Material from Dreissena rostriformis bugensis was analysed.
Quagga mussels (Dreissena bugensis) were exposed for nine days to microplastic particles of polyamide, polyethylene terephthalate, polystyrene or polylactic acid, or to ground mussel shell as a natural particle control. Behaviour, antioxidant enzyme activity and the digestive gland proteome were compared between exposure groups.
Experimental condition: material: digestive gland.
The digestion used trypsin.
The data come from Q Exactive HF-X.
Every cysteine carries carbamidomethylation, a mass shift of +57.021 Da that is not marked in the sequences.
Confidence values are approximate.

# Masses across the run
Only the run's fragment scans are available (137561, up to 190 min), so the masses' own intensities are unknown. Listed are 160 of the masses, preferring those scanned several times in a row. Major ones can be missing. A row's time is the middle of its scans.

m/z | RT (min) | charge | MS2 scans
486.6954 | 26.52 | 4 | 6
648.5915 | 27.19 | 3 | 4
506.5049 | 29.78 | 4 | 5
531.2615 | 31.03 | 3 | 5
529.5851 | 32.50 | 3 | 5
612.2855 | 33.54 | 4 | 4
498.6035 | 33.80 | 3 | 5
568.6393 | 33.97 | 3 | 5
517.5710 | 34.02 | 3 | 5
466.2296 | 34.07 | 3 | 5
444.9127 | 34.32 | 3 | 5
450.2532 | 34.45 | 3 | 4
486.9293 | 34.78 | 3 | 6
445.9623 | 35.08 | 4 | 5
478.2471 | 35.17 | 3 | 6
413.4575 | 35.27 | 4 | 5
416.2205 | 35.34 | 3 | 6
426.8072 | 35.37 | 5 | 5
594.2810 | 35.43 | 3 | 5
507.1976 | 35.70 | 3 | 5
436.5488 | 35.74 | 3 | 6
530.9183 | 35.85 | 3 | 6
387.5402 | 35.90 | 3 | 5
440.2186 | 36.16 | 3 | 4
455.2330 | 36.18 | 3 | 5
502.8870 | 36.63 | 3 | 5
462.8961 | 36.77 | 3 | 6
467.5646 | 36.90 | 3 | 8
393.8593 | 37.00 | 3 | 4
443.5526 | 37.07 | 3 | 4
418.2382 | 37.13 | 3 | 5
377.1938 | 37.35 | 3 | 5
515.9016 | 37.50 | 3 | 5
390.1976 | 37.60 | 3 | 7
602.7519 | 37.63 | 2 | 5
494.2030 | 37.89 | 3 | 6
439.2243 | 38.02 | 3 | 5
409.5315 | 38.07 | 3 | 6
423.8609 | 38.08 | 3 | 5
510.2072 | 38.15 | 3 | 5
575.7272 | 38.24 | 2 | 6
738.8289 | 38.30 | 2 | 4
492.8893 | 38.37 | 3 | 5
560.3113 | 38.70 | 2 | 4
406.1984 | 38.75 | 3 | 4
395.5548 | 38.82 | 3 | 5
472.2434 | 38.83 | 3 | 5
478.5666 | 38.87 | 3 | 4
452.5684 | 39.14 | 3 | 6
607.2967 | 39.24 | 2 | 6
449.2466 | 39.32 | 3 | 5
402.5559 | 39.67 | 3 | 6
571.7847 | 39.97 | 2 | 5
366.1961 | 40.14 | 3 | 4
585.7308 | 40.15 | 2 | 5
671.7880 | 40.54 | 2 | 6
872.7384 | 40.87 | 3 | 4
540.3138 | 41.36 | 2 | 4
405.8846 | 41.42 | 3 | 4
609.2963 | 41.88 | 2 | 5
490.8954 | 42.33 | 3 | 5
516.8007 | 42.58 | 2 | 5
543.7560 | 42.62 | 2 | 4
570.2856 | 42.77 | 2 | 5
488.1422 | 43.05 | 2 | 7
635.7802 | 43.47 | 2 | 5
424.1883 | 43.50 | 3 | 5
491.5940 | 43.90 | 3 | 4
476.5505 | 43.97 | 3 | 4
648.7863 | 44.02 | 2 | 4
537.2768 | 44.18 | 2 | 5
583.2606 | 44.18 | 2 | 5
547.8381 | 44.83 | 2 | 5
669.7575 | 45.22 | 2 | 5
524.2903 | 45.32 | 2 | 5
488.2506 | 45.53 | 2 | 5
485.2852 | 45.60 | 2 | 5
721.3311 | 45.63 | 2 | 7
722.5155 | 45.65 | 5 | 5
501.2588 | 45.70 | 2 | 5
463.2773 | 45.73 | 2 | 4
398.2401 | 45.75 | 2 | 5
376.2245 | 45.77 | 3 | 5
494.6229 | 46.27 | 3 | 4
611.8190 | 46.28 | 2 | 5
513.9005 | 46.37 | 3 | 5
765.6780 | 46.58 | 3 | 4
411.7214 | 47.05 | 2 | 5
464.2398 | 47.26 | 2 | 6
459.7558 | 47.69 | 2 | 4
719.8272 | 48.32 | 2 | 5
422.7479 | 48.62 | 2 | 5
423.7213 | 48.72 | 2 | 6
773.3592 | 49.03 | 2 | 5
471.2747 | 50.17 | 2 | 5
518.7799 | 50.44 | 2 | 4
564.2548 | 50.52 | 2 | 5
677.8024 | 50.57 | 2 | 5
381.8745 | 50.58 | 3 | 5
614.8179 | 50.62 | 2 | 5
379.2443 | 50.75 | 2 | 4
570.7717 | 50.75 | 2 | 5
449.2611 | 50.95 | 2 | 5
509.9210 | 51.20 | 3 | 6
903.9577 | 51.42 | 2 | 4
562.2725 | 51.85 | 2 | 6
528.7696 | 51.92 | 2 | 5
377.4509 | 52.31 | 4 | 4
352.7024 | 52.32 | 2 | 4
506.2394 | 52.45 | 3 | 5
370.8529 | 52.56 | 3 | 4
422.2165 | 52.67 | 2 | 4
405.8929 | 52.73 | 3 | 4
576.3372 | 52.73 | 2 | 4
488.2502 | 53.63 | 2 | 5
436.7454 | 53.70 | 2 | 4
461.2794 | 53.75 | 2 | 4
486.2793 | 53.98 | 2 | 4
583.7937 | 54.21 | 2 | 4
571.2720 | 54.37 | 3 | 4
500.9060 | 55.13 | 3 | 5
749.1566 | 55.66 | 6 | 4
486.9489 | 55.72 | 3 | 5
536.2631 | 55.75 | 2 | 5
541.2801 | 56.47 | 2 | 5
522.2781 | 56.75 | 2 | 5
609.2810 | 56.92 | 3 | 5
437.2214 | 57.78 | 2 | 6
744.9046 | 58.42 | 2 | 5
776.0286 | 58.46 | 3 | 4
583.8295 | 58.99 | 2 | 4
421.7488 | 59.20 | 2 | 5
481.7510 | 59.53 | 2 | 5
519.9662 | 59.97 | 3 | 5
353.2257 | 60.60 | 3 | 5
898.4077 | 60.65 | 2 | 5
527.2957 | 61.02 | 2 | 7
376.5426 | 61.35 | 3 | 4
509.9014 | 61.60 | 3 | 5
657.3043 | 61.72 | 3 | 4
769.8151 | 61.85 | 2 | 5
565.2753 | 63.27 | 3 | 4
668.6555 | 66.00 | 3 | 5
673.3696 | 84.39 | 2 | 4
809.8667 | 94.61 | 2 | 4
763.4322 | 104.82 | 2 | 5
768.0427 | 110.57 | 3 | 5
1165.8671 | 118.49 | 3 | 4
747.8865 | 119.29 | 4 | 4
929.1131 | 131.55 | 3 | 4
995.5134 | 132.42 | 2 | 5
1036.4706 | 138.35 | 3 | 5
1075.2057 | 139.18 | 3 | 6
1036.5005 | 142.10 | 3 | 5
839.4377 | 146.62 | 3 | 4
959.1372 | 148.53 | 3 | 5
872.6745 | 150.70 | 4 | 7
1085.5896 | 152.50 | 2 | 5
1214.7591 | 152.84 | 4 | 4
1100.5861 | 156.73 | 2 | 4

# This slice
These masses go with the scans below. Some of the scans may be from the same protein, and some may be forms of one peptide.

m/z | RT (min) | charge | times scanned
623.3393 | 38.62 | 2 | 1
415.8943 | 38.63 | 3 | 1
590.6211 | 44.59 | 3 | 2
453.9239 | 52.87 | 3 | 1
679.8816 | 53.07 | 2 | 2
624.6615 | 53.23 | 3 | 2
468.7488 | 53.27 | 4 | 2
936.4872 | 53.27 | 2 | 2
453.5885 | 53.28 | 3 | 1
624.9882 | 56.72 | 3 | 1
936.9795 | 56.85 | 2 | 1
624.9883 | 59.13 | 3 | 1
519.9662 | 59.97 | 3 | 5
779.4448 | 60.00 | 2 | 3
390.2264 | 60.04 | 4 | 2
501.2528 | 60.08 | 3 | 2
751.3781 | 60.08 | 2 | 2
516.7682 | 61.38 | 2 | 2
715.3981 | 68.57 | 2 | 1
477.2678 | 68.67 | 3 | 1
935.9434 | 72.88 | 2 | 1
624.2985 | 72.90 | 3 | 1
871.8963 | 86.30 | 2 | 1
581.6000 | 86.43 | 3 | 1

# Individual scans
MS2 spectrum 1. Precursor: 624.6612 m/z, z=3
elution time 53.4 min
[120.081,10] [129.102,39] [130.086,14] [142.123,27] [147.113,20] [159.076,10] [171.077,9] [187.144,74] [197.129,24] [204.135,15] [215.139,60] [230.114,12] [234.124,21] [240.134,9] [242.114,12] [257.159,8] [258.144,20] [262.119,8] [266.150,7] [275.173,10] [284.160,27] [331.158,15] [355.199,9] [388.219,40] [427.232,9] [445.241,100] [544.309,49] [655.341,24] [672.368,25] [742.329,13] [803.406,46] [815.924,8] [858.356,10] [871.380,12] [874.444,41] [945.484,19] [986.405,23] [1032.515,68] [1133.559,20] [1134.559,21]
ID: IEKENALDKGEQLEQK (60%); or anything else (40%)
Source protein: Tropomyosin (DPMN_114642, A0A9D4QRY0, Dreissena polymorpha), if the peptide is right
Fragment ions: y1-H2O (129.10), y1-NH3 (130.09), y1 (147.11), a2 (215.14), y2-H2O (257.16), y2-NH3 (258.14), y2 (275.17)

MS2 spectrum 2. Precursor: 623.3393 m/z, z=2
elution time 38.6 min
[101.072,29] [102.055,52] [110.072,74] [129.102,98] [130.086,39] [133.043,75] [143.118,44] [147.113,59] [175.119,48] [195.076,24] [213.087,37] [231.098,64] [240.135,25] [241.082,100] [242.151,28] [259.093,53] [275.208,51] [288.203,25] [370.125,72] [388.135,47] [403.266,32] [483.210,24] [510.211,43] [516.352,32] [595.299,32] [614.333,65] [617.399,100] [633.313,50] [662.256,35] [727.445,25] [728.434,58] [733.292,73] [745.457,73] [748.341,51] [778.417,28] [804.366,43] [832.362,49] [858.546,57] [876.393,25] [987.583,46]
ID: EEELQTLQKK (99%)
Source protein: Tropomyosin (DPMN_114642, A0A9D4QRY0, Dreissena polymorpha)
Fragment ions: imm Q (101.07), a1 (102.06), y1-H2O (129.10), y1-NH3 (130.09), y1 (147.11), a2 (231.10), b2-H2O (241.08), internal-LQ (242.15), b2 (259.09), y2 (275.21), b3-H2O (370.13), b3 (388.14), y3 (403.27), b4-H2O (483.21), y4 (516.35), precursor-H2O 2+ (614.33), y5 (617.40), y6-H2O (727.45), y6-NH3 (728.43), y6 (745.46), y7 (858.55), y8 (987.58)

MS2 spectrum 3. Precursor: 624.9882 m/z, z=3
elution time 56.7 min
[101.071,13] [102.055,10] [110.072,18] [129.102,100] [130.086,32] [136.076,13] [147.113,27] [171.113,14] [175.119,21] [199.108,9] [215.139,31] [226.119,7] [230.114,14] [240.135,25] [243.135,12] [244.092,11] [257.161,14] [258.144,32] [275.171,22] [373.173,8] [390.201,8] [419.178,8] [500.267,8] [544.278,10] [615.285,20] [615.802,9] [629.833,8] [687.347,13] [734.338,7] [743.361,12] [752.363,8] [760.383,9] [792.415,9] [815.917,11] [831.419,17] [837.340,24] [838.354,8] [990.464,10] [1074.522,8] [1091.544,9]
ID: IEKEN[+0.9840]ALDKGEQLEQK (90%)
Source protein: Tropomyosin (DPMN_114642, A0A9D4QRY0, Dreissena polymorpha)
Fragment ions: imm Q (101.07), imm E (102.06), y1-H2O (129.10), y1-NH3 (130.09), y1 (147.11), a2 (215.14), b2 (243.14), y2-H2O (257.16), y2-NH3 (258.14), y2 (275.17), internal-KEN[+0.9840] (373.17), b4 (500.27), y14 3+ (544.28), y11 2+ (629.83), y12 2+ (687.35), y13-NH3 2+ (743.36), y14 2+ (815.92), y7 (831.42)

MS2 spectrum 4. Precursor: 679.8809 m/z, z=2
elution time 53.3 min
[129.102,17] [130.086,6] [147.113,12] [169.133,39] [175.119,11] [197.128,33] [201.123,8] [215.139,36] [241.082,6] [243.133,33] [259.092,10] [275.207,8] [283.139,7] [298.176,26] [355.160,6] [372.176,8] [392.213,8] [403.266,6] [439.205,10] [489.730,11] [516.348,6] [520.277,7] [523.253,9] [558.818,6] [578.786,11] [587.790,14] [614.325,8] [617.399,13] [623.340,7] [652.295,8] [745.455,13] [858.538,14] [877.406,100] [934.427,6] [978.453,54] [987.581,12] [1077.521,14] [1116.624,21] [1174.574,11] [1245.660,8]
Compared with scan 2, the neutral mass is about 113.08 Da heavier. Recurring here: scan 2's y1, y2, y3, y4, y5, y6, y7 and y8. Shifted by that mass: scan 2's b2 to 372.18 (b3 here).
ID: IEEELQTLQKK (99%)
Source protein: Tropomyosin (DPMN_114642, A0A9D4QRY0, Dreissena polymorpha)
Fragment ions: y1-H2O (129.10), y1-NH3 (130.09), y1 (147.11), a2 (215.14), b2 (243.13), y2 (275.21), b3 (372.18), y3 (403.27), y4 (516.35), y9 2+ (558.82), y10-H2O 2+ (614.33), y5 (617.40), y10 2+ (623.34), y6 (745.46), y7 (858.54), y8 (987.58), y9 (1116.62), y10 (1245.66)

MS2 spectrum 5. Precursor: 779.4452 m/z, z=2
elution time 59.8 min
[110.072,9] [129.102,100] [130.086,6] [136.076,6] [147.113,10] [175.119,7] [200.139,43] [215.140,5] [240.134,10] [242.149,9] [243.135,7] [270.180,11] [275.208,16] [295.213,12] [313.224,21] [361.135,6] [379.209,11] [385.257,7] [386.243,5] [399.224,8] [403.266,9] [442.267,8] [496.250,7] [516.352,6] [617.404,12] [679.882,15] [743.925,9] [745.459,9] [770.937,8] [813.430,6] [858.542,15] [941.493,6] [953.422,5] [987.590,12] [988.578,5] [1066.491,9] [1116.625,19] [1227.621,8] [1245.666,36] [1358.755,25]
Compared with scan 4, this peptide measures about 199.13 Da heavier. Shared peaks include scan 4's y3, y4, y5, y6, y7, y8, y9 and y10. Moved by the same mass: scan 4's b2 to 442.27 (b4 here).
ID: AKIEEELQTLQKK (99%)
Source protein: Tropomyosin (DPMN_114642, A0A9D4QRY0, Dreissena polymorpha)
Fragment ions: y1-H2O (129.10), y1-NH3 (130.09), y1 (147.11), b2 (200.14), internal-TL (215.14), internal-LQ (242.15), internal-IE (243.14), y2 (275.21), b3-H2O (295.21), b3 (313.22), y3-H2O (385.26), y3-NH3 (386.24), y3 (403.27), b4 (442.27), y4 (516.35), y5 (617.40), y11 2+ (679.88), y12 2+ (743.93), y6 (745.46), precursor-NH3 2+ (770.94), b7 (813.43), y7 (858.54), b8 (941.49), y8 (987.59), y9 (1116.63), y10 (1245.67), y11 (1358.76)

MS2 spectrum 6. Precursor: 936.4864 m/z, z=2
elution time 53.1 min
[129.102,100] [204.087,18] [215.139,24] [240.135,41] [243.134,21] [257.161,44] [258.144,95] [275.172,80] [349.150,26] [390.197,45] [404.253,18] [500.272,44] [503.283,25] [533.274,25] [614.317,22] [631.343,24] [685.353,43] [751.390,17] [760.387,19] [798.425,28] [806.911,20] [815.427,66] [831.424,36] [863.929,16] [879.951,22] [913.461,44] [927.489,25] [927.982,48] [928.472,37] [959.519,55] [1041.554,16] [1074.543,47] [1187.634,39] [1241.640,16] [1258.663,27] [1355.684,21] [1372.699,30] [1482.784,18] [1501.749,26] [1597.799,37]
Compared with scan 3, the neutral mass is about 0.98 Da lighter. Shared peaks include scan 3's b2, b4, y2 and y7. Moved by the same mass, divided by the ion's charge: that scan's y14 2+ to 815.43.
ID: IEKENALDKGEQLEQK (99%)
Source protein: Tropomyosin (DPMN_114642, A0A9D4QRY0, Dreissena polymorpha)
Fragment ions: y1-H2O (129.10), a2 (215.14), b2 (243.13), y2-H2O (257.16), y2-NH3 (258.14), y2 (275.17), b4 (500.27), b5 (614.32), b6 (685.35), y13 2+ (751.39), b7 (798.43), y14-NH3 2+ (806.91), y14 2+ (815.43), y7 (831.42), y15 2+ (879.95), b8 (913.46), precursor-H2O 2+ (927.49), precursor-NH3 2+ (927.98), y8 (959.52), b9 (1041.55), y9 (1074.54), y10 (1187.63), y11-NH3 (1241.64), y11 (1258.66), b12 (1355.68), y12 (1372.70), y13 (1501.75), b14 (1597.80)

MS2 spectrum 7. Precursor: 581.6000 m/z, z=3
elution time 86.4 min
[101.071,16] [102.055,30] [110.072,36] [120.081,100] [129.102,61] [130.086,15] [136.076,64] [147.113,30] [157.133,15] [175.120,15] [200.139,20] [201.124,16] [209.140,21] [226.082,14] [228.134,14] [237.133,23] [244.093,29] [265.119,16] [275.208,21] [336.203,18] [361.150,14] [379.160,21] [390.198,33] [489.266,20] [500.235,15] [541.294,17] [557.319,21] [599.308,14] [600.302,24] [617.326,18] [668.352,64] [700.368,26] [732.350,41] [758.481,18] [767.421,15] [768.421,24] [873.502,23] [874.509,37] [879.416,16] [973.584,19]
ID: YTNLENEFDQVNEK (99%)
Source protein: Tropomyosin (DPMN_114642, A0A9D4QRY0, Dreissena polymorpha)
Fragment ions: imm Q (101.07), imm E (102.06), imm F (120.08), y1-H2O (129.10), y1-NH3 (130.09), imm Y (136.08), y1 (147.11), internal-NL-CO (200.14), internal-EN-H2O (226.08), internal-NL (228.13), internal-EN (244.09), b2 (265.12), b3-H2O (361.15), b3 (379.16), y3 (390.20), y4 (489.27), y5-H2O (599.31), y5-NH3 (600.30), y5 (617.33), y6 (732.35), y7 (879.42)

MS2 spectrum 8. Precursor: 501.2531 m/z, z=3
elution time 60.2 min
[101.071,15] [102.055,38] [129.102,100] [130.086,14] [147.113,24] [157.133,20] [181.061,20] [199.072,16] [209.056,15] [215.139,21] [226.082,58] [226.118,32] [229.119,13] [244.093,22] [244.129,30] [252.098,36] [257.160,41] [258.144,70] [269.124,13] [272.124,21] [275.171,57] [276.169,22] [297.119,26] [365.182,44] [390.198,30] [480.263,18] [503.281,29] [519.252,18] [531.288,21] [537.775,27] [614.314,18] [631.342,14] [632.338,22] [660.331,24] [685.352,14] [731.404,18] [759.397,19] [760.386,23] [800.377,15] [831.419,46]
Compared with scan 6, this peptide measures about 370.22 Da lighter. Recurring here: scan 6's y2 and y7. Moved by the same mass: that scan's b5 to 244.09 (b2 here).
ID: ENALDKGEQLEQK (99%)
Source protein: Tropomyosin (DPMN_114642, A0A9D4QRY0, Dreissena polymorpha)
Fragment ions: imm Q (101.07), a1 (102.06), y1-H2O (129.10), y1-NH3 (130.09), y1 (147.11), b2-H2O (226.08), b2 (244.09), y2-H2O (257.16), y2-NH3 (258.14), y2 (275.17), b3-H2O (297.12), y8 2+ (480.26), y9 2+ (537.78), y7 (831.42)

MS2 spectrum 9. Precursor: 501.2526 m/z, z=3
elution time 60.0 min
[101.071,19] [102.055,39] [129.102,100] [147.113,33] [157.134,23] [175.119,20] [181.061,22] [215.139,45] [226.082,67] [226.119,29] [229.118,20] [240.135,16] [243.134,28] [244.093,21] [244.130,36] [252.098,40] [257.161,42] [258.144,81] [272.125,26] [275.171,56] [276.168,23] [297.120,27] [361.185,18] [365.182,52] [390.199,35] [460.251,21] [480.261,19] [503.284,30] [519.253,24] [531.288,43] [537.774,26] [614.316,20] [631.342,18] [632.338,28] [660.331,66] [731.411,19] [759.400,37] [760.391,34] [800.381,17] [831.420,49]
Same precursor as scan 8 and at about the same time. The peaks in common include scan 8's b2, y1, y2, y7, y8 2+ and y9 2+.
ID: ENALDKGEQLEQK (99%)
Source protein: Tropomyosin (DPMN_114642, A0A9D4QRY0, Dreissena polymorpha)
Fragment ions: imm Q (101.07), a1 (102.06), y1-H2O (129.10), y1 (147.11), b2-H2O (226.08), b2 (244.09), y2-H2O (257.16), y2-NH3 (258.14), y2 (275.17), b3-H2O (297.12), y8 2+ (480.26), y9 2+ (537.77), y7 (831.42)

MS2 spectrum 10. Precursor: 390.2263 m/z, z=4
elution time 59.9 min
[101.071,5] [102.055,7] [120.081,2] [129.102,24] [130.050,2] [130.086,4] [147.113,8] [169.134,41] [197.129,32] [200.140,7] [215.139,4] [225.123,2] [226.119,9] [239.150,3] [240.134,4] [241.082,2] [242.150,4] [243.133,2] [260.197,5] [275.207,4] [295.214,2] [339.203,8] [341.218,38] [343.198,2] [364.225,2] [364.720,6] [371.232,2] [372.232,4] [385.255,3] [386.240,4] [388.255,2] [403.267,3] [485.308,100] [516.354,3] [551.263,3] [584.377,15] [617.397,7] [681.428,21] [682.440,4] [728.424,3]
The same neutral mass as scan 5, in a different charge state and at about the same time. Recurring here: that scan's b2, y1, y2, y3, y4 and y5.
ID: AKIEEELQTLQKK (90%)
Source protein: Tropomyosin (DPMN_114642, A0A9D4QRY0, Dreissena polymorpha)
Fragment ions: imm Q (101.07), imm E (102.06), y1-H2O (129.10), y1-NH3 (130.09), y1 (147.11), b2 (200.14), y2 (275.21), b3-H2O (295.21), y6-H2O 2+ (364.23), y6-NH3 2+ (364.72), y3-H2O (385.26), y3-NH3 (386.24), y3 (403.27), y4 (516.35), y5 (617.40), y6-NH3 (728.42)

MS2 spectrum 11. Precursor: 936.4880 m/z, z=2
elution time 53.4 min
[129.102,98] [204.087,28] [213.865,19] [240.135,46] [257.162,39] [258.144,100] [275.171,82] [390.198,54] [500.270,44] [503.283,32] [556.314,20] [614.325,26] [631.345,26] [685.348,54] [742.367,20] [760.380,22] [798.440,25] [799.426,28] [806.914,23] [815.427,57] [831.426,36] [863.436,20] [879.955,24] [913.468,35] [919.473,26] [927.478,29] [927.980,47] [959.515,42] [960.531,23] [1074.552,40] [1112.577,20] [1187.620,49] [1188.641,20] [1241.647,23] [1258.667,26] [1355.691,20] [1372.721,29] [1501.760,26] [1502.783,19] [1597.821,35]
Same precursor as scan 6 and at about the same time. Recurring here: that scan's y8, y9, y10, y11, y12, y13, y14 2+ and y15 2+.
ID: IEKENALDKGEQLEQK (99%)
Source protein: Tropomyosin (DPMN_114642, A0A9D4QRY0, Dreissena polymorpha)
Fragment ions: y1-H2O (129.10), y2-H2O (257.16), y2-NH3 (258.14), y2 (275.17), b4 (500.27), b5 (614.33), b6 (685.35), y13-H2O 2+ (742.37), b7 (798.44), b14 2+ (799.43), y14-NH3 2+ (806.91), y14 2+ (815.43), y7 (831.43), b15 2+ (863.44), y15 2+ (879.96), b8 (913.47), precursor-H2O 2+ (927.48), precursor-NH3 2+ (927.98), y8 (959.52), y9 (1074.55), y10 (1187.62), y11-NH3 (1241.65), y11 (1258.67), b12 (1355.69), y12 (1372.72), y13 (1501.76), b14 (1597.82)

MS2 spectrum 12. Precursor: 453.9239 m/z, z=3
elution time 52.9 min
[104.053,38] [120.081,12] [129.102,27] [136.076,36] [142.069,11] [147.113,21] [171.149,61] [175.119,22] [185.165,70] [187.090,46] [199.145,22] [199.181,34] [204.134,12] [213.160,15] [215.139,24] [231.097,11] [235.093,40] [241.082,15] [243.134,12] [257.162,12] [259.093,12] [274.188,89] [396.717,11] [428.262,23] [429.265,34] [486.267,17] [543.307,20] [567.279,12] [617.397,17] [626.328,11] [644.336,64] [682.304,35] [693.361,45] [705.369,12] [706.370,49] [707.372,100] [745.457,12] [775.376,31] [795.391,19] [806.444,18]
ID: IEEELQTLQKK as its M+1 isotope (75%); or anything else (25%)
Source protein: Tropomyosin (DPMN_114642, A0A9D4QRY0, Dreissena polymorpha), if the peptide is right
Fragment ions: y1-H2O (129.10), y1 (147.11), a2 (215.14), b2 (243.13), y5 (617.40), y6 (745.46)

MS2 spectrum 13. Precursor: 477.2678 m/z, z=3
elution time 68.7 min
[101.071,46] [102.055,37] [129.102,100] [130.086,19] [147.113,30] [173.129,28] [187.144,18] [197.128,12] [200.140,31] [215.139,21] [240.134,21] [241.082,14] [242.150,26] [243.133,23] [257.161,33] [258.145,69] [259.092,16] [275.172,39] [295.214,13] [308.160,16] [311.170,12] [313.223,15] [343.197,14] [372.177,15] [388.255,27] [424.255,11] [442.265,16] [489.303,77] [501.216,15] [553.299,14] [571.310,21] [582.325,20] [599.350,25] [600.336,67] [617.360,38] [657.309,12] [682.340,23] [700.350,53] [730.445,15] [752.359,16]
Compared with scan 5, the neutral mass is about 128.09 Da lighter. Shared peaks include scan 5's b2, b3, b4 and y1. Moved by the same mass: scan 5's y3 to 275.17 (y2 here), y4 to 388.26 (y3 here), y5 to 489.30 (y4 here), y6 to 617.36 (y5 here), y7 to 730.45 (y6 here).
ID: AKIEEELQTLQK (99%)
Source protein: Tropomyosin (DPMN_114642, A0A9D4QRY0, Dreissena polymorpha)
Fragment ions: imm Q (101.07), imm E (102.06), y1-H2O (129.10), y1-NH3 (130.09), y1 (147.11), internal-TL-CO (187.14), internal-TL-H2O (197.13), b2 (200.14), internal-TL (215.14), internal-EE-H2O (241.08), internal-LQ (242.15), internal-IE (243.13), y2-H2O (257.16), y2-NH3 (258.15), internal-EE (259.09), y2 (275.17), b3-H2O (295.21), b3 (313.22), internal-LQT (343.20), internal-IEE (372.18), y3 (388.26), b4-H2O (424.26), b4 (442.27), y4 (489.30), internal-IEEE (501.22), b5-H2O (553.30), b5 (571.31), y5-H2O (599.35), y5-NH3 (600.34), y5 (617.36), b6-H2O (682.34), b6 (700.35), y6 (730.45)

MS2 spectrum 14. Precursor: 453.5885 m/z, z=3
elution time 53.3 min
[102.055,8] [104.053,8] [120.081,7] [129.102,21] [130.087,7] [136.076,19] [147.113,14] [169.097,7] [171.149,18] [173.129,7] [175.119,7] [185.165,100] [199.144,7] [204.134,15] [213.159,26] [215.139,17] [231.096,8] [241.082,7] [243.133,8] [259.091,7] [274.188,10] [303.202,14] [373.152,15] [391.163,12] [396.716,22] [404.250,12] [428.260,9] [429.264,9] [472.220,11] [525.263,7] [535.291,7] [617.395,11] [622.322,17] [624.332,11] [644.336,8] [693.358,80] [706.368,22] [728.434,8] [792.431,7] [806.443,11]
Same neutral mass as scan 4, at another charge and at about the same time. Recurring here: that scan's b2, y1 and y5.
ID: IEEELQTLQKK (90%)
Source protein: Tropomyosin (DPMN_114642, A0A9D4QRY0, Dreissena polymorpha)
Fragment ions: imm E (102.06), y1-H2O (129.10), y1-NH3 (130.09), y1 (147.11), a2 (215.14), b2 (243.13), y5 (617.40), y6-NH3 (728.43)

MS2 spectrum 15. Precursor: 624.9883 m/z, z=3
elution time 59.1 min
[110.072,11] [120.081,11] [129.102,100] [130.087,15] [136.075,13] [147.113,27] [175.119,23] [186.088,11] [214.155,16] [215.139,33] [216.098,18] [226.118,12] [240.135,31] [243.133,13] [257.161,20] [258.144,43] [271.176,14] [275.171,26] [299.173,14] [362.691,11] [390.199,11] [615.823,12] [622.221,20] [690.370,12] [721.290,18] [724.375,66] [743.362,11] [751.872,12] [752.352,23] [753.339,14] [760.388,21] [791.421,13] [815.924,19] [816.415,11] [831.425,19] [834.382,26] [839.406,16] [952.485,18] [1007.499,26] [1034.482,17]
Same precursor as scan 3, but 2 min later. Recurring here: that scan's b2, y1, y2, y7 and y14 2+.
ID: IEKEN[+0.9840]ALDKGEQLEQK (80%); or anything else (20%)
Source protein: Tropomyosin (DPMN_114642, A0A9D4QRY0, Dreissena polymorpha), if the peptide is right
Fragment ions: y1-H2O (129.10), y1-NH3 (130.09), y1 (147.11), a2 (215.14), b2 (243.13), y2-H2O (257.16), y2-NH3 (258.14), y2 (275.17), y13-NH3 2+ (743.36), y13 2+ (751.87), y14 2+ (815.92), y7 (831.43)

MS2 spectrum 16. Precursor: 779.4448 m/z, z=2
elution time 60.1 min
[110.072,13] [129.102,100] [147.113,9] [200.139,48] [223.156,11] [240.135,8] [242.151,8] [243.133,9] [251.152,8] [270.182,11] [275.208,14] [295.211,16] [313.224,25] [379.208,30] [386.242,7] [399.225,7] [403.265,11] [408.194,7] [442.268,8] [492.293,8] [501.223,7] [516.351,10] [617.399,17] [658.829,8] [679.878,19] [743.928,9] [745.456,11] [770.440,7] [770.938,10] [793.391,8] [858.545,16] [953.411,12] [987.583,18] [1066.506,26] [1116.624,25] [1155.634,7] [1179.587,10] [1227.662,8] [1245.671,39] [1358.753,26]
The same precursor as scan 5 and at about the same time. Recurring here: scan 5's y6, y7, y8, y9, y10, y11, y11 2+ and y12 2+.
ID: AKIEEELQTLQKK (99%)
Source protein: Tropomyosin (DPMN_114642, A0A9D4QRY0, Dreissena polymorpha)
Fragment ions: y1-H2O (129.10), y1 (147.11), b2 (200.14), internal-LQ (242.15), internal-IE (243.13), y2 (275.21), b3-H2O (295.21), b3 (313.22), y3-NH3 (386.24), y3 (403.27), b4 (442.27), y4 (516.35), y5 (617.40), y11 2+ (679.88), y12 2+ (743.93), y6 (745.46), precursor-H2O 2+ (770.44), precursor-NH3 2+ (770.94), y7 (858.55), y8 (987.58), y9 (1116.62), b10 (1155.63), y10-H2O (1227.66), y10 (1245.67), y11 (1358.75)

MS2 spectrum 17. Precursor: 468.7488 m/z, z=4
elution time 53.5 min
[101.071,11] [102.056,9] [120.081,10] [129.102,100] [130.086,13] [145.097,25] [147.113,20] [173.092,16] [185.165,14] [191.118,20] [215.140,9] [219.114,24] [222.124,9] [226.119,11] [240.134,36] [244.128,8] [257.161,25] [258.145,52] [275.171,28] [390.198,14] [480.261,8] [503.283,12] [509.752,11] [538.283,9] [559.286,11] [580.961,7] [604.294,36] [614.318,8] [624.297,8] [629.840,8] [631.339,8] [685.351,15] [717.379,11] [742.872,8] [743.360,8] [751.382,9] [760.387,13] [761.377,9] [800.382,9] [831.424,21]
Same neutral mass as scan 11, at another charge and at about the same time. Recurring here: scan 11's b5, b6, y2 and y7.
ID: IEKENALDKGEQLEQK (90%)
Source protein: Tropomyosin (DPMN_114642, A0A9D4QRY0, Dreissena polymorpha)
Fragment ions: imm Q (101.07), imm E (102.06), y1-H2O (129.10), y1-NH3 (130.09), y1 (147.11), a2 (215.14), y2-H2O (257.16), y2-NH3 (258.15), y2 (275.17), y8 2+ (480.26), b5 (614.32), y11 2+ (629.84), b6 (685.35), y13-NH3 2+ (742.87), y13 2+ (751.38), y7 (831.42)

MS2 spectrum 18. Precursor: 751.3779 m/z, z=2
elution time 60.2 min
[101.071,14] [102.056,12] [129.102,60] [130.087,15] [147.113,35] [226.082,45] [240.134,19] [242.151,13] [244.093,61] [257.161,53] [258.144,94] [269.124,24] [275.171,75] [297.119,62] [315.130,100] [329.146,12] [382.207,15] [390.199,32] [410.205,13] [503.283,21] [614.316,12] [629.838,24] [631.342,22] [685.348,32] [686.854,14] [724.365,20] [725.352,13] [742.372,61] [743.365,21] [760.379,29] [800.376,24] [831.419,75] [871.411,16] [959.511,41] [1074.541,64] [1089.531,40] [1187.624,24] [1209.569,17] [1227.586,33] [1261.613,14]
The same neutral mass as scan 8, in a different charge state and at about the same time. Shared peaks include that scan's b2, y1, y2 and y7.
ID: ENALDKGEQLEQK (99%)
Source protein: Tropomyosin (DPMN_114642, A0A9D4QRY0, Dreissena polymorpha)
Fragment ions: imm Q (101.07), a1 (102.06), y1-H2O (129.10), y1-NH3 (130.09), y1 (147.11), b2-H2O (226.08), internal-QL (242.15), b2 (244.09), y2-H2O (257.16), y2-NH3 (258.14), y2 (275.17), b3-H2O (297.12), b3 (315.13), b4-H2O (410.21), y11 2+ (629.84), y12 2+ (686.85), precursor-H2O 2+ (742.37), y7 (831.42), y8 (959.51), y9 (1074.54), y10 (1187.62), b11-H2O (1209.57), b11 (1227.59)

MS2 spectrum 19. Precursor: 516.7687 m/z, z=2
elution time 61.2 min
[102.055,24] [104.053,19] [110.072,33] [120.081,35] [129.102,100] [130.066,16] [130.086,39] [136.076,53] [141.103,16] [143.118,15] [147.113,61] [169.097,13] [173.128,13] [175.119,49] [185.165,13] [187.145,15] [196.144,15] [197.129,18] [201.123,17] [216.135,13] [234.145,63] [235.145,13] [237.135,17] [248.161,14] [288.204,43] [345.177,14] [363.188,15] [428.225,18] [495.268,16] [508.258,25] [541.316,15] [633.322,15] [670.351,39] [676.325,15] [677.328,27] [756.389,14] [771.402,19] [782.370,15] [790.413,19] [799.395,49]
ID: [+43.0058]-LRDIEESK (85%); or anything else (15%)
Source protein: Tropomyosin (DPMN_114642, A0A9D4QRY0, Dreissena polymorpha)
Fragment ions: imm E (102.06), a1 (129.10), y1-NH3 (130.09), y1 (147.11), y2-H2O (216.14), y2 (234.15), y3-H2O (345.18), y3 (363.19), b3 (428.23), precursor-NH3 2+ (508.26), b5 (670.35), a6 (771.40), b6-NH3 (782.37), b6 (799.40)

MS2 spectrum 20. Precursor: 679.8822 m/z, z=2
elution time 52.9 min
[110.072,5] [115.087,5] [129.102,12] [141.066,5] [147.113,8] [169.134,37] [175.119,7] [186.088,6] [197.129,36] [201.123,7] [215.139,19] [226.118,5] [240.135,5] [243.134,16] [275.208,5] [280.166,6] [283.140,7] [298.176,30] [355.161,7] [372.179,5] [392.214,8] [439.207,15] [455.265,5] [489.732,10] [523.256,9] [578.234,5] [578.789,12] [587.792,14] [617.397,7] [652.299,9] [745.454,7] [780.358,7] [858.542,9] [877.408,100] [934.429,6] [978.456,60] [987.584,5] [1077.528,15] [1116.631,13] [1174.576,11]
The same precursor as scan 4 and at about the same time. The peaks in common include scan 4's b3, y1, y2, y5, y6, y7, y8 and y9.
ID: IEEELQTLQKK (99%)
Source protein: Tropomyosin (DPMN_114642, A0A9D4QRY0, Dreissena polymorpha)
Fragment ions: y1-H2O (129.10), y1 (147.11), a2 (215.14), b2 (243.13), y2 (275.21), b3 (372.18), y5 (617.40), y6 (745.45), y7 (858.54), y8 (987.58), y9 (1116.63)

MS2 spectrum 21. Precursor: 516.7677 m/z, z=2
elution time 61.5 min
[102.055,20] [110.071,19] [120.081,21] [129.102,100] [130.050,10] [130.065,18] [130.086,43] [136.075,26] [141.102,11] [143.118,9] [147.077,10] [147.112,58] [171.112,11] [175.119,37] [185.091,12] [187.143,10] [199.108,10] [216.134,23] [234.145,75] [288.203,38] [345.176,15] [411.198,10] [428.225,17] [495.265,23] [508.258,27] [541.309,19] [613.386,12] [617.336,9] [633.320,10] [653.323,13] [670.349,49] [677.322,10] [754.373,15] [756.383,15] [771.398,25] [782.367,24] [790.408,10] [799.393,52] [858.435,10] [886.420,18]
The same precursor as scan 19 and at about the same time. Shared peaks include scan 19's b3, b5, b6, y1 and y2.
ID: [+43.0058]-LRDIEESK (90%)
Source protein: Tropomyosin (DPMN_114642, A0A9D4QRY0, Dreissena polymorpha)
Fragment ions: imm E (102.06), a1 (129.10), y1-NH3 (130.09), y1 (147.11), y2-H2O (216.13), y2 (234.15), y3-H2O (345.18), b3-NH3 (411.20), b3 (428.23), precursor-NH3 2+ (508.26), b4 (541.31), b5-NH3 (653.32), b5 (670.35), a6 (771.40), b6-NH3 (782.37), b6 (799.39), y7-H2O (858.44), b7 (886.42)

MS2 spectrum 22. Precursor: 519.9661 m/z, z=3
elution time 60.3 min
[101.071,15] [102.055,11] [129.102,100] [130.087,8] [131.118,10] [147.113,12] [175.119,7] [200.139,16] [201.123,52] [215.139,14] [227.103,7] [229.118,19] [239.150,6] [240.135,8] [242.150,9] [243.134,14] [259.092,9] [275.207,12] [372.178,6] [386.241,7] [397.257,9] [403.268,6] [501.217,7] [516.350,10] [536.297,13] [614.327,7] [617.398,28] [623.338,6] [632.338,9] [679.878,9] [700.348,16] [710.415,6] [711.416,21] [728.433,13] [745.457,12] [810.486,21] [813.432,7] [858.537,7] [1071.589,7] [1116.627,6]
Same neutral mass as scan 10, in a different charge state and at about the same time. Shared peaks include scan 10's b2, y1, y2, y3, y4 and y5.
ID: AKIEEELQTLQKK (99%)
Source protein: Tropomyosin (DPMN_114642, A0A9D4QRY0, Dreissena polymorpha)
Fragment ions: imm Q (101.07), imm E (102.06), y1-H2O (129.10), y1-NH3 (130.09), y1 (147.11), b2 (200.14), y2 (275.21), internal-IEE (372.18), y3-NH3 (386.24), y3 (403.27), internal-IEEE (501.22), y4 (516.35), y10-H2O 2+ (614.33), y5 (617.40), y10 2+ (623.34), y11 2+ (679.88), b6 (700.35), y6-NH3 (728.43), y6 (745.46), b7 (813.43), y7 (858.54), y9 (1116.63)

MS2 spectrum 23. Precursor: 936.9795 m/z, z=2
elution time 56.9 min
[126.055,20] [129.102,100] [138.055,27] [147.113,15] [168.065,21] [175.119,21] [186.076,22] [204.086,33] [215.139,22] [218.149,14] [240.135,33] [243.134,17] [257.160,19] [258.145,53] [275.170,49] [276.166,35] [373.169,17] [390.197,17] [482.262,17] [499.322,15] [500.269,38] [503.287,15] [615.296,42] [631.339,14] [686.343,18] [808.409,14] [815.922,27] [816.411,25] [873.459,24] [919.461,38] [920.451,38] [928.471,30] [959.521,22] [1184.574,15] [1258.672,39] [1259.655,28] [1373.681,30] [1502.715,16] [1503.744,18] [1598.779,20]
Same neutral mass as scan 3, at another charge and at about the same time. Shared peaks include scan 3's b2, b4, y1, y2 and y14 2+.
ID: IEKEN[+0.9840]ALDKGEQLEQK (99%)
Source protein: Tropomyosin (DPMN_114642, A0A9D4QRY0, Dreissena polymorpha)
Fragment ions: y1-H2O (129.10), y1 (147.11), a2 (215.14), b2 (243.13), y2-H2O (257.16), y2-NH3 (258.15), y2 (275.17), internal-KEN[+0.9840] (373.17), b4-H2O (482.26), b4 (500.27), b5 (615.30), b6 (686.34), y14 2+ (815.92), precursor-NH3 2+ (928.47), y8 (959.52), y11 (1258.67), y12 (1373.68), y13 (1502.72), b14 (1598.78)

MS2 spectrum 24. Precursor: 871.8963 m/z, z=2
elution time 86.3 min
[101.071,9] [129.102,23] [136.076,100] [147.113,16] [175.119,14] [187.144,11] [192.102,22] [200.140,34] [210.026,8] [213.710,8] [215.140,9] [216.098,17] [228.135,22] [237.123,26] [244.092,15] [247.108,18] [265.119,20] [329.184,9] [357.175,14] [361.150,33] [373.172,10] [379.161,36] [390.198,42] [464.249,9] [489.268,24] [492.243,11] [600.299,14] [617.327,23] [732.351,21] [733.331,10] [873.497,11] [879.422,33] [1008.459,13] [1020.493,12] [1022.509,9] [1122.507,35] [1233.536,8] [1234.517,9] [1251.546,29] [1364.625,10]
Same neutral mass as scan 7, in a different charge state and at about the same time. The peaks in common include scan 7's b2, b3, y1, y3, y4, y5, y6 and y7.
ID: YTNLENEFDQVNEK (99%)
Source protein: Tropomyosin (DPMN_114642, A0A9D4QRY0, Dreissena polymorpha)
Fragment ions: imm Q (101.07), y1-H2O (129.10), imm Y (136.08), y1 (147.11), internal-NL-CO (200.14), internal-TN (216.10), internal-NL (228.14), a2 (237.12), internal-EN (244.09), b2-H2O (247.11), b2 (265.12), internal-TNL (329.18), internal-NLE (357.18), b3-H2O (361.15), y3-NH3 (373.17), b3 (379.16), y3 (390.20), a4 (464.25), y4 (489.27), b4 (492.24), y5-NH3 (600.30), y5 (617.33), y6 (732.35), y7 (879.42), y8 (1008.46), y9 (1122.51), y10-H2O (1233.54), y10-NH3 (1234.52), y10 (1251.55), y11 (1364.63)

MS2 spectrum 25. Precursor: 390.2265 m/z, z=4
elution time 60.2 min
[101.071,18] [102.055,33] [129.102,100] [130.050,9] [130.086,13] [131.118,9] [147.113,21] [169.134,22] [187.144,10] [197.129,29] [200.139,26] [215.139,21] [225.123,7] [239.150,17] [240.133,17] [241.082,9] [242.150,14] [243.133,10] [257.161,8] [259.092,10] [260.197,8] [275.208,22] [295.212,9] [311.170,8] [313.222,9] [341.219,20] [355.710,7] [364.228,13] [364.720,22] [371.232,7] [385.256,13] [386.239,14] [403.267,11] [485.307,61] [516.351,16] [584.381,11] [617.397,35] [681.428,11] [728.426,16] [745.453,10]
Same neutral mass as scan 22, in a different charge state and at about the same time. Recurring here: scan 22's b2, y1, y2, y3, y4, y5 and y6.
ID: AKIEEELQTLQKK (99%)
Source protein: Tropomyosin (DPMN_114642, A0A9D4QRY0, Dreissena polymorpha)
Fragment ions: imm Q (101.07), imm E (102.06), y1-H2O (129.10), y1-NH3 (130.09), y1 (147.11), b2 (200.14), y2 (275.21), b3-H2O (295.21), b3 (313.22), y6-H2O 2+ (364.23), y6-NH3 2+ (364.72), internal-KIE (371.23), y3-H2O (385.26), y3-NH3 (386.24), y3 (403.27), y4 (516.35), y5 (617.40), y6-NH3 (728.43), y6 (745.45)

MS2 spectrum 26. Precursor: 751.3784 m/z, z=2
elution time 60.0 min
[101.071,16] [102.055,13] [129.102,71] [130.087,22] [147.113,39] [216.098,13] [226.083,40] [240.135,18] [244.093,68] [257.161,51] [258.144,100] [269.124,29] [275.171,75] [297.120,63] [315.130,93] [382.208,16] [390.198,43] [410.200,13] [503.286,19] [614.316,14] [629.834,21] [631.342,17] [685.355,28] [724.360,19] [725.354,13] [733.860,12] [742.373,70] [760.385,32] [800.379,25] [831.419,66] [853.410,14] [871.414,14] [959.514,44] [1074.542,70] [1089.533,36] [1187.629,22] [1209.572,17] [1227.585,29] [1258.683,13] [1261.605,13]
Same precursor as scan 18 and at about the same time. Recurring here: scan 18's b11, y1, y2, y7, y8, y9, y10 and y11 2+.
ID: ENALDKGEQLEQK (99%)
Source protein: Tropomyosin (DPMN_114642, A0A9D4QRY0, Dreissena polymorpha)
Fragment ions: imm Q (101.07), a1 (102.06), y1-H2O (129.10), y1-NH3 (130.09), y1 (147.11), a2 (216.10), b2-H2O (226.08), b2 (244.09), y2-H2O (257.16), y2-NH3 (258.14), y2 (275.17), b3-H2O (297.12), b3 (315.13), b4-H2O (410.20), y11 2+ (629.83), precursor-H2O 2+ (742.37), y7 (831.42), y8 (959.51), y9 (1074.54), y10 (1187.63), b11-H2O (1209.57), b11 (1227.59)

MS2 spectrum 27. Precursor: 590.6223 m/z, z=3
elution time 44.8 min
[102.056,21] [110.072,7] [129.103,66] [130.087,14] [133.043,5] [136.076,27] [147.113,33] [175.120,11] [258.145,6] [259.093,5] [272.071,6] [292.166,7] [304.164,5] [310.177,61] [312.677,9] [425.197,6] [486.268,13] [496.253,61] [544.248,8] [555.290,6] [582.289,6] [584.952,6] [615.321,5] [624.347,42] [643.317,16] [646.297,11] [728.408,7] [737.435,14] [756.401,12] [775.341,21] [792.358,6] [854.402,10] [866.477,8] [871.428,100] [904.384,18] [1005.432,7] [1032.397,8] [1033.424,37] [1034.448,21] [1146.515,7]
ID: RVTECEEEIKGYTR (99%)
Source protein: Tropomyosin (DPMN_114642, A0A9D4QRY0, Dreissena polymorpha)
Fragment ions: imm E (102.06), imm C(cam) (133.04), imm Y (136.08), y1 (175.12), y5-NH3 2+ (304.16), y5 2+ (312.68), b4 (486.27), y4 (496.25), precursor-NH3 3+ (584.95), y5 (624.35), b5 (646.30), y6 (737.44), b6 (775.34), y7 (866.48), b7 (904.38), a8 (1005.43), b8 (1033.42), b9 (1146.52)
Looks chimeric with: RGENSVLDYK (2+, m/z 590.80): y1 (147.11), y2 (310.18), b5 (544.25), b6 (643.32), b7 (756.40), b8 (871.43)

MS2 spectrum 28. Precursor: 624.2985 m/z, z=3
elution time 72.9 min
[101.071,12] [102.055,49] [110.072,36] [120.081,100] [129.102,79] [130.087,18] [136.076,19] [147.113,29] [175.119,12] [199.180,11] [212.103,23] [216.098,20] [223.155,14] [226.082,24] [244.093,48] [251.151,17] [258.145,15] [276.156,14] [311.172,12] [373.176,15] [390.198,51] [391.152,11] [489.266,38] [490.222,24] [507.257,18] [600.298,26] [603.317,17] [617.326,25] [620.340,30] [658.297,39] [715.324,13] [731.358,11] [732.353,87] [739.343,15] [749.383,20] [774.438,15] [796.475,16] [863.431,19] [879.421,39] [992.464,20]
Relative to scan 7, this peptide measures about 128.10 Da heavier. Shared peaks include scan 7's y1, y3, y4, y5, y6 and y7. Moved by the same mass: that scan's b3 to 507.26 (b4 here).
ID: KYTNLENEFDQVNEK (99%)
Source protein: Tropomyosin (DPMN_114642, A0A9D4QRY0, Dreissena polymorpha)
Fragment ions: imm Q (101.07), imm E (102.06), imm F (120.08), y1-H2O (129.10), y1-NH3 (130.09), imm Y (136.08), y1 (147.11), internal-TN (216.10), internal-EN-H2O (226.08), internal-EN (244.09), y2-H2O (258.15), y2 (276.16), y3-NH3 (373.18), y3 (390.20), y4 (489.27), b4 (507.26), y5-NH3 (600.30), b5-NH3 (603.32), y5 (617.33), b5 (620.34), y6-NH3 (715.32), y6 (732.35), b6 (749.38), b7 (863.43), y7 (879.42), b8 (992.46)

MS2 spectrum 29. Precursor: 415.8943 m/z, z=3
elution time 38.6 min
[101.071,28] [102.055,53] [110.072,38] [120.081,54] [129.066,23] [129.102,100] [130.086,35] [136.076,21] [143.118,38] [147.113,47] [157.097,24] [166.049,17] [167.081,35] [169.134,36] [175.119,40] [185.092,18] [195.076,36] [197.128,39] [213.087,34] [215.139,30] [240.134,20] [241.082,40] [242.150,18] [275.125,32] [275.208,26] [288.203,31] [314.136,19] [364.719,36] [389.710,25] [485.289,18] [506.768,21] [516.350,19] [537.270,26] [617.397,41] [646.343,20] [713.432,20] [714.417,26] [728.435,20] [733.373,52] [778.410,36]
The same neutral mass as scan 2, in a different charge state and at about the same time. The peaks in common include scan 2's y1, y2, y4 and y5.
ID: EEELQTLQKK (90%)
Source protein: Tropomyosin (DPMN_114642, A0A9D4QRY0, Dreissena polymorpha)
Fragment ions: imm Q (101.07), a1 (102.06), y1-H2O (129.10), y1-NH3 (130.09), y1 (147.11), b2-H2O (241.08), y2 (275.21), y6-NH3 2+ (364.72), y8-H2O 2+ (485.29), y4 (516.35), y5 (617.40), y6-NH3 (728.44)

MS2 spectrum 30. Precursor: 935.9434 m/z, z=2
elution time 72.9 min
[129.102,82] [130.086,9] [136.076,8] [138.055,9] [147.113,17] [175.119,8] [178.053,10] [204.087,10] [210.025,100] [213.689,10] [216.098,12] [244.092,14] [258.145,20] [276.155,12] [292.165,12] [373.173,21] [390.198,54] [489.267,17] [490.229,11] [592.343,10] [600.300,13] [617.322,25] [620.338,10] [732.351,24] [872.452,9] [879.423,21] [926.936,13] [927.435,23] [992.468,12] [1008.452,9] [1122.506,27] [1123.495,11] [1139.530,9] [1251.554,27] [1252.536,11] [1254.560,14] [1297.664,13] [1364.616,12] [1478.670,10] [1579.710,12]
The same neutral mass as scan 28, at another charge and at about the same time. Shared peaks include scan 28's b8, y1, y2, y3, y4, y5, y6 and y7.
ID: KYTNLENEFDQVNEK (99%)
Source protein: Tropomyosin (DPMN_114642, A0A9D4QRY0, Dreissena polymorpha)
Fragment ions: y1-H2O (129.10), y1-NH3 (130.09), imm Y (136.08), y1 (147.11), internal-TN (216.10), internal-EN (244.09), y2-H2O (258.15), y2 (276.16), b2 (292.17), y3-NH3 (373.17), y3 (390.20), y4 (489.27), b4-NH3 (490.23), a5 (592.34), y5-NH3 (600.30), y5 (617.32), b5 (620.34), y6 (732.35), y7 (879.42), precursor-H2O 2+ (926.94), precursor-NH3 2+ (927.44), b8 (992.47), y8 (1008.45), y9 (1122.51), b9 (1139.53), y10 (1251.55), b10 (1254.56), y11 (1364.62), y12 (1478.67), y13 (1579.71)

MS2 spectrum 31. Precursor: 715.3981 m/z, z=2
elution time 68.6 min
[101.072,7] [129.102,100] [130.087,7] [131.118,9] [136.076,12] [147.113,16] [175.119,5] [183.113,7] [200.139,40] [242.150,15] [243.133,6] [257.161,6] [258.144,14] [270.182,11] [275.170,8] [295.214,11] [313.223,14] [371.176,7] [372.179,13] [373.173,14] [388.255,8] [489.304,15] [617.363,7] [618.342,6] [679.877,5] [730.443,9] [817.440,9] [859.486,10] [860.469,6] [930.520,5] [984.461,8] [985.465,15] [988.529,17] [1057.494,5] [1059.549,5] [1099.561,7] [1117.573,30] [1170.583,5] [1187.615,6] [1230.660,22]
Same neutral mass as scan 13, in a different charge state and at about the same time. The peaks in common include scan 13's b2, b3, y1, y2, y3, y4, y5 and y6.
ID: AKIEEELQTLQK (99%)
Source protein: Tropomyosin (DPMN_114642, A0A9D4QRY0, Dreissena polymorpha)
Fragment ions: imm Q (101.07), y1-H2O (129.10), y1-NH3 (130.09), y1 (147.11), b2-NH3 (183.11), b2 (200.14), internal-LQ (242.15), internal-IE (243.13), y2-H2O (257.16), y2-NH3 (258.14), y2 (275.17), b3-H2O (295.21), b3 (313.22), internal-IEE (372.18), y3 (388.26), y4 (489.30), y5 (617.36), y11 2+ (679.88), y6 (730.44), y7 (859.49), y8 (988.53), y9-H2O (1099.56), y9 (1117.57), y10 (1230.66)

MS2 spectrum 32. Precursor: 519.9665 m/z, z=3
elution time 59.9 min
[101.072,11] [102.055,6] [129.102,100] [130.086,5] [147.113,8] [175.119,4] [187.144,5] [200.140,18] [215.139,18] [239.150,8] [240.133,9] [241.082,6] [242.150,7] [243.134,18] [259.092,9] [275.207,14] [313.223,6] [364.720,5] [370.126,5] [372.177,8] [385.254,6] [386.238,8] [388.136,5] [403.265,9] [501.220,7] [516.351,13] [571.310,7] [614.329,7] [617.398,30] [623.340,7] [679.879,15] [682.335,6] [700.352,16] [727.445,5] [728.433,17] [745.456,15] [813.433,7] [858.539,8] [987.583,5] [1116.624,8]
The same neutral mass as scan 25, in a different charge state and at about the same time. The peaks in common include that scan's b2, b3, y1, y2, y3, y4, y5 and y6.
ID: AKIEEELQTLQKK (99%)
Source protein: Tropomyosin (DPMN_114642, A0A9D4QRY0, Dreissena polymorpha)
Fragment ions: imm Q (101.07), imm E (102.06), y1-H2O (129.10), y1-NH3 (130.09), y1 (147.11), internal-TL-CO (187.14), b2 (200.14), internal-TL (215.14), internal-EE-H2O (241.08), internal-LQ (242.15), internal-IE (243.13), internal-EE (259.09), y2 (275.21), b3 (313.22), y6-NH3 2+ (364.72), internal-EEE-H2O (370.13), internal-IEE (372.18), y3-H2O (385.25), y3-NH3 (386.24), internal-EEE (388.14), y3 (403.27), internal-IEEE (501.22), y4 (516.35), b5 (571.31), y10-H2O 2+ (614.33), y5 (617.40), y10 2+ (623.34), y11 2+ (679.88), b6-H2O (682.34), b6 (700.35), y6-H2O (727.45), y6-NH3 (728.43), y6 (745.46), b7 (813.43), y7 (858.54), y8 (987.58), y9 (1116.62)

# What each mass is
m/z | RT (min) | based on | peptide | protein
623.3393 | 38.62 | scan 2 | EEELQTLQKK | Tropomyosin (A0A9D4QRY0)
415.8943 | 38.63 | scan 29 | EEELQTLQKK | Tropomyosin (A0A9D4QRY0)
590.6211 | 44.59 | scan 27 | RVTECEEEIKGYTR | Tropomyosin (A0A9D4QRY0)
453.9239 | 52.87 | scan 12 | IEEELQTLQKK as its M+1 isotope (uncertain) | Tropomyosin (A0A9D4QRY0), if the peptide is right
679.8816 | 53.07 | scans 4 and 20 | IEEELQTLQKK | Tropomyosin (A0A9D4QRY0)
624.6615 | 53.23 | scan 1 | IEKENALDKGEQLEQK (uncertain) | Tropomyosin (A0A9D4QRY0), if the peptide is right
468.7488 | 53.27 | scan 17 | IEKENALDKGEQLEQK | Tropomyosin (A0A9D4QRY0)
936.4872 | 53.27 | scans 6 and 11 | IEKENALDKGEQLEQK | Tropomyosin (A0A9D4QRY0)
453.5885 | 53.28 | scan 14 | IEEELQTLQKK | Tropomyosin (A0A9D4QRY0)
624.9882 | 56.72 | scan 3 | IEKEN[+0.9840]ALDKGEQLEQK | Tropomyosin (A0A9D4QRY0)
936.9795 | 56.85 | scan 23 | IEKEN[+0.9840]ALDKGEQLEQK | Tropomyosin (A0A9D4QRY0)
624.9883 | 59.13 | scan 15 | IEKEN[+0.9840]ALDKGEQLEQK (uncertain) | Tropomyosin (A0A9D4QRY0), if the peptide is right
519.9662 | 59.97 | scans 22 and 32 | AKIEEELQTLQKK | Tropomyosin (A0A9D4QRY0)
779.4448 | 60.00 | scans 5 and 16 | AKIEEELQTLQKK | Tropomyosin (A0A9D4QRY0)
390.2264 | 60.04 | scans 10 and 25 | AKIEEELQTLQKK | Tropomyosin (A0A9D4QRY0)
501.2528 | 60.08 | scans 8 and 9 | ENALDKGEQLEQK | Tropomyosin (A0A9D4QRY0)
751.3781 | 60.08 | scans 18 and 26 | ENALDKGEQLEQK | Tropomyosin (A0A9D4QRY0)
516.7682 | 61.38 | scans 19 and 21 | [+43.0058]-LRDIEESK | Tropomyosin (A0A9D4QRY0)
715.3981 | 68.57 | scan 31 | AKIEEELQTLQK | Tropomyosin (A0A9D4QRY0)
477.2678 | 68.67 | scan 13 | AKIEEELQTLQK | Tropomyosin (A0A9D4QRY0)
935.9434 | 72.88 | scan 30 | KYTNLENEFDQVNEK | Tropomyosin (A0A9D4QRY0)
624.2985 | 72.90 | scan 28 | KYTNLENEFDQVNEK | Tropomyosin (A0A9D4QRY0)
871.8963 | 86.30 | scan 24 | YTNLENEFDQVNEK | Tropomyosin (A0A9D4QRY0)
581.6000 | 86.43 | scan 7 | YTNLENEFDQVNEK | Tropomyosin (A0A9D4QRY0)

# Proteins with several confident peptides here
- Scans 2, 3, 4, 5, 6, 7, 8, 9, 10, 11, 13, 14, 16, 17, 18, 19, 20, 21, 22, 23, 24, 25, 26, 27, 28, 29, 30, 31 and 32: 10 peptides of Tropomyosin (DPMN_114642, A0A9D4QRY0, Dreissena polymorpha). These scans cover residues 13-63 and 77-90 of its 284 residues. Scans 1, 12 and 15 may belong here too.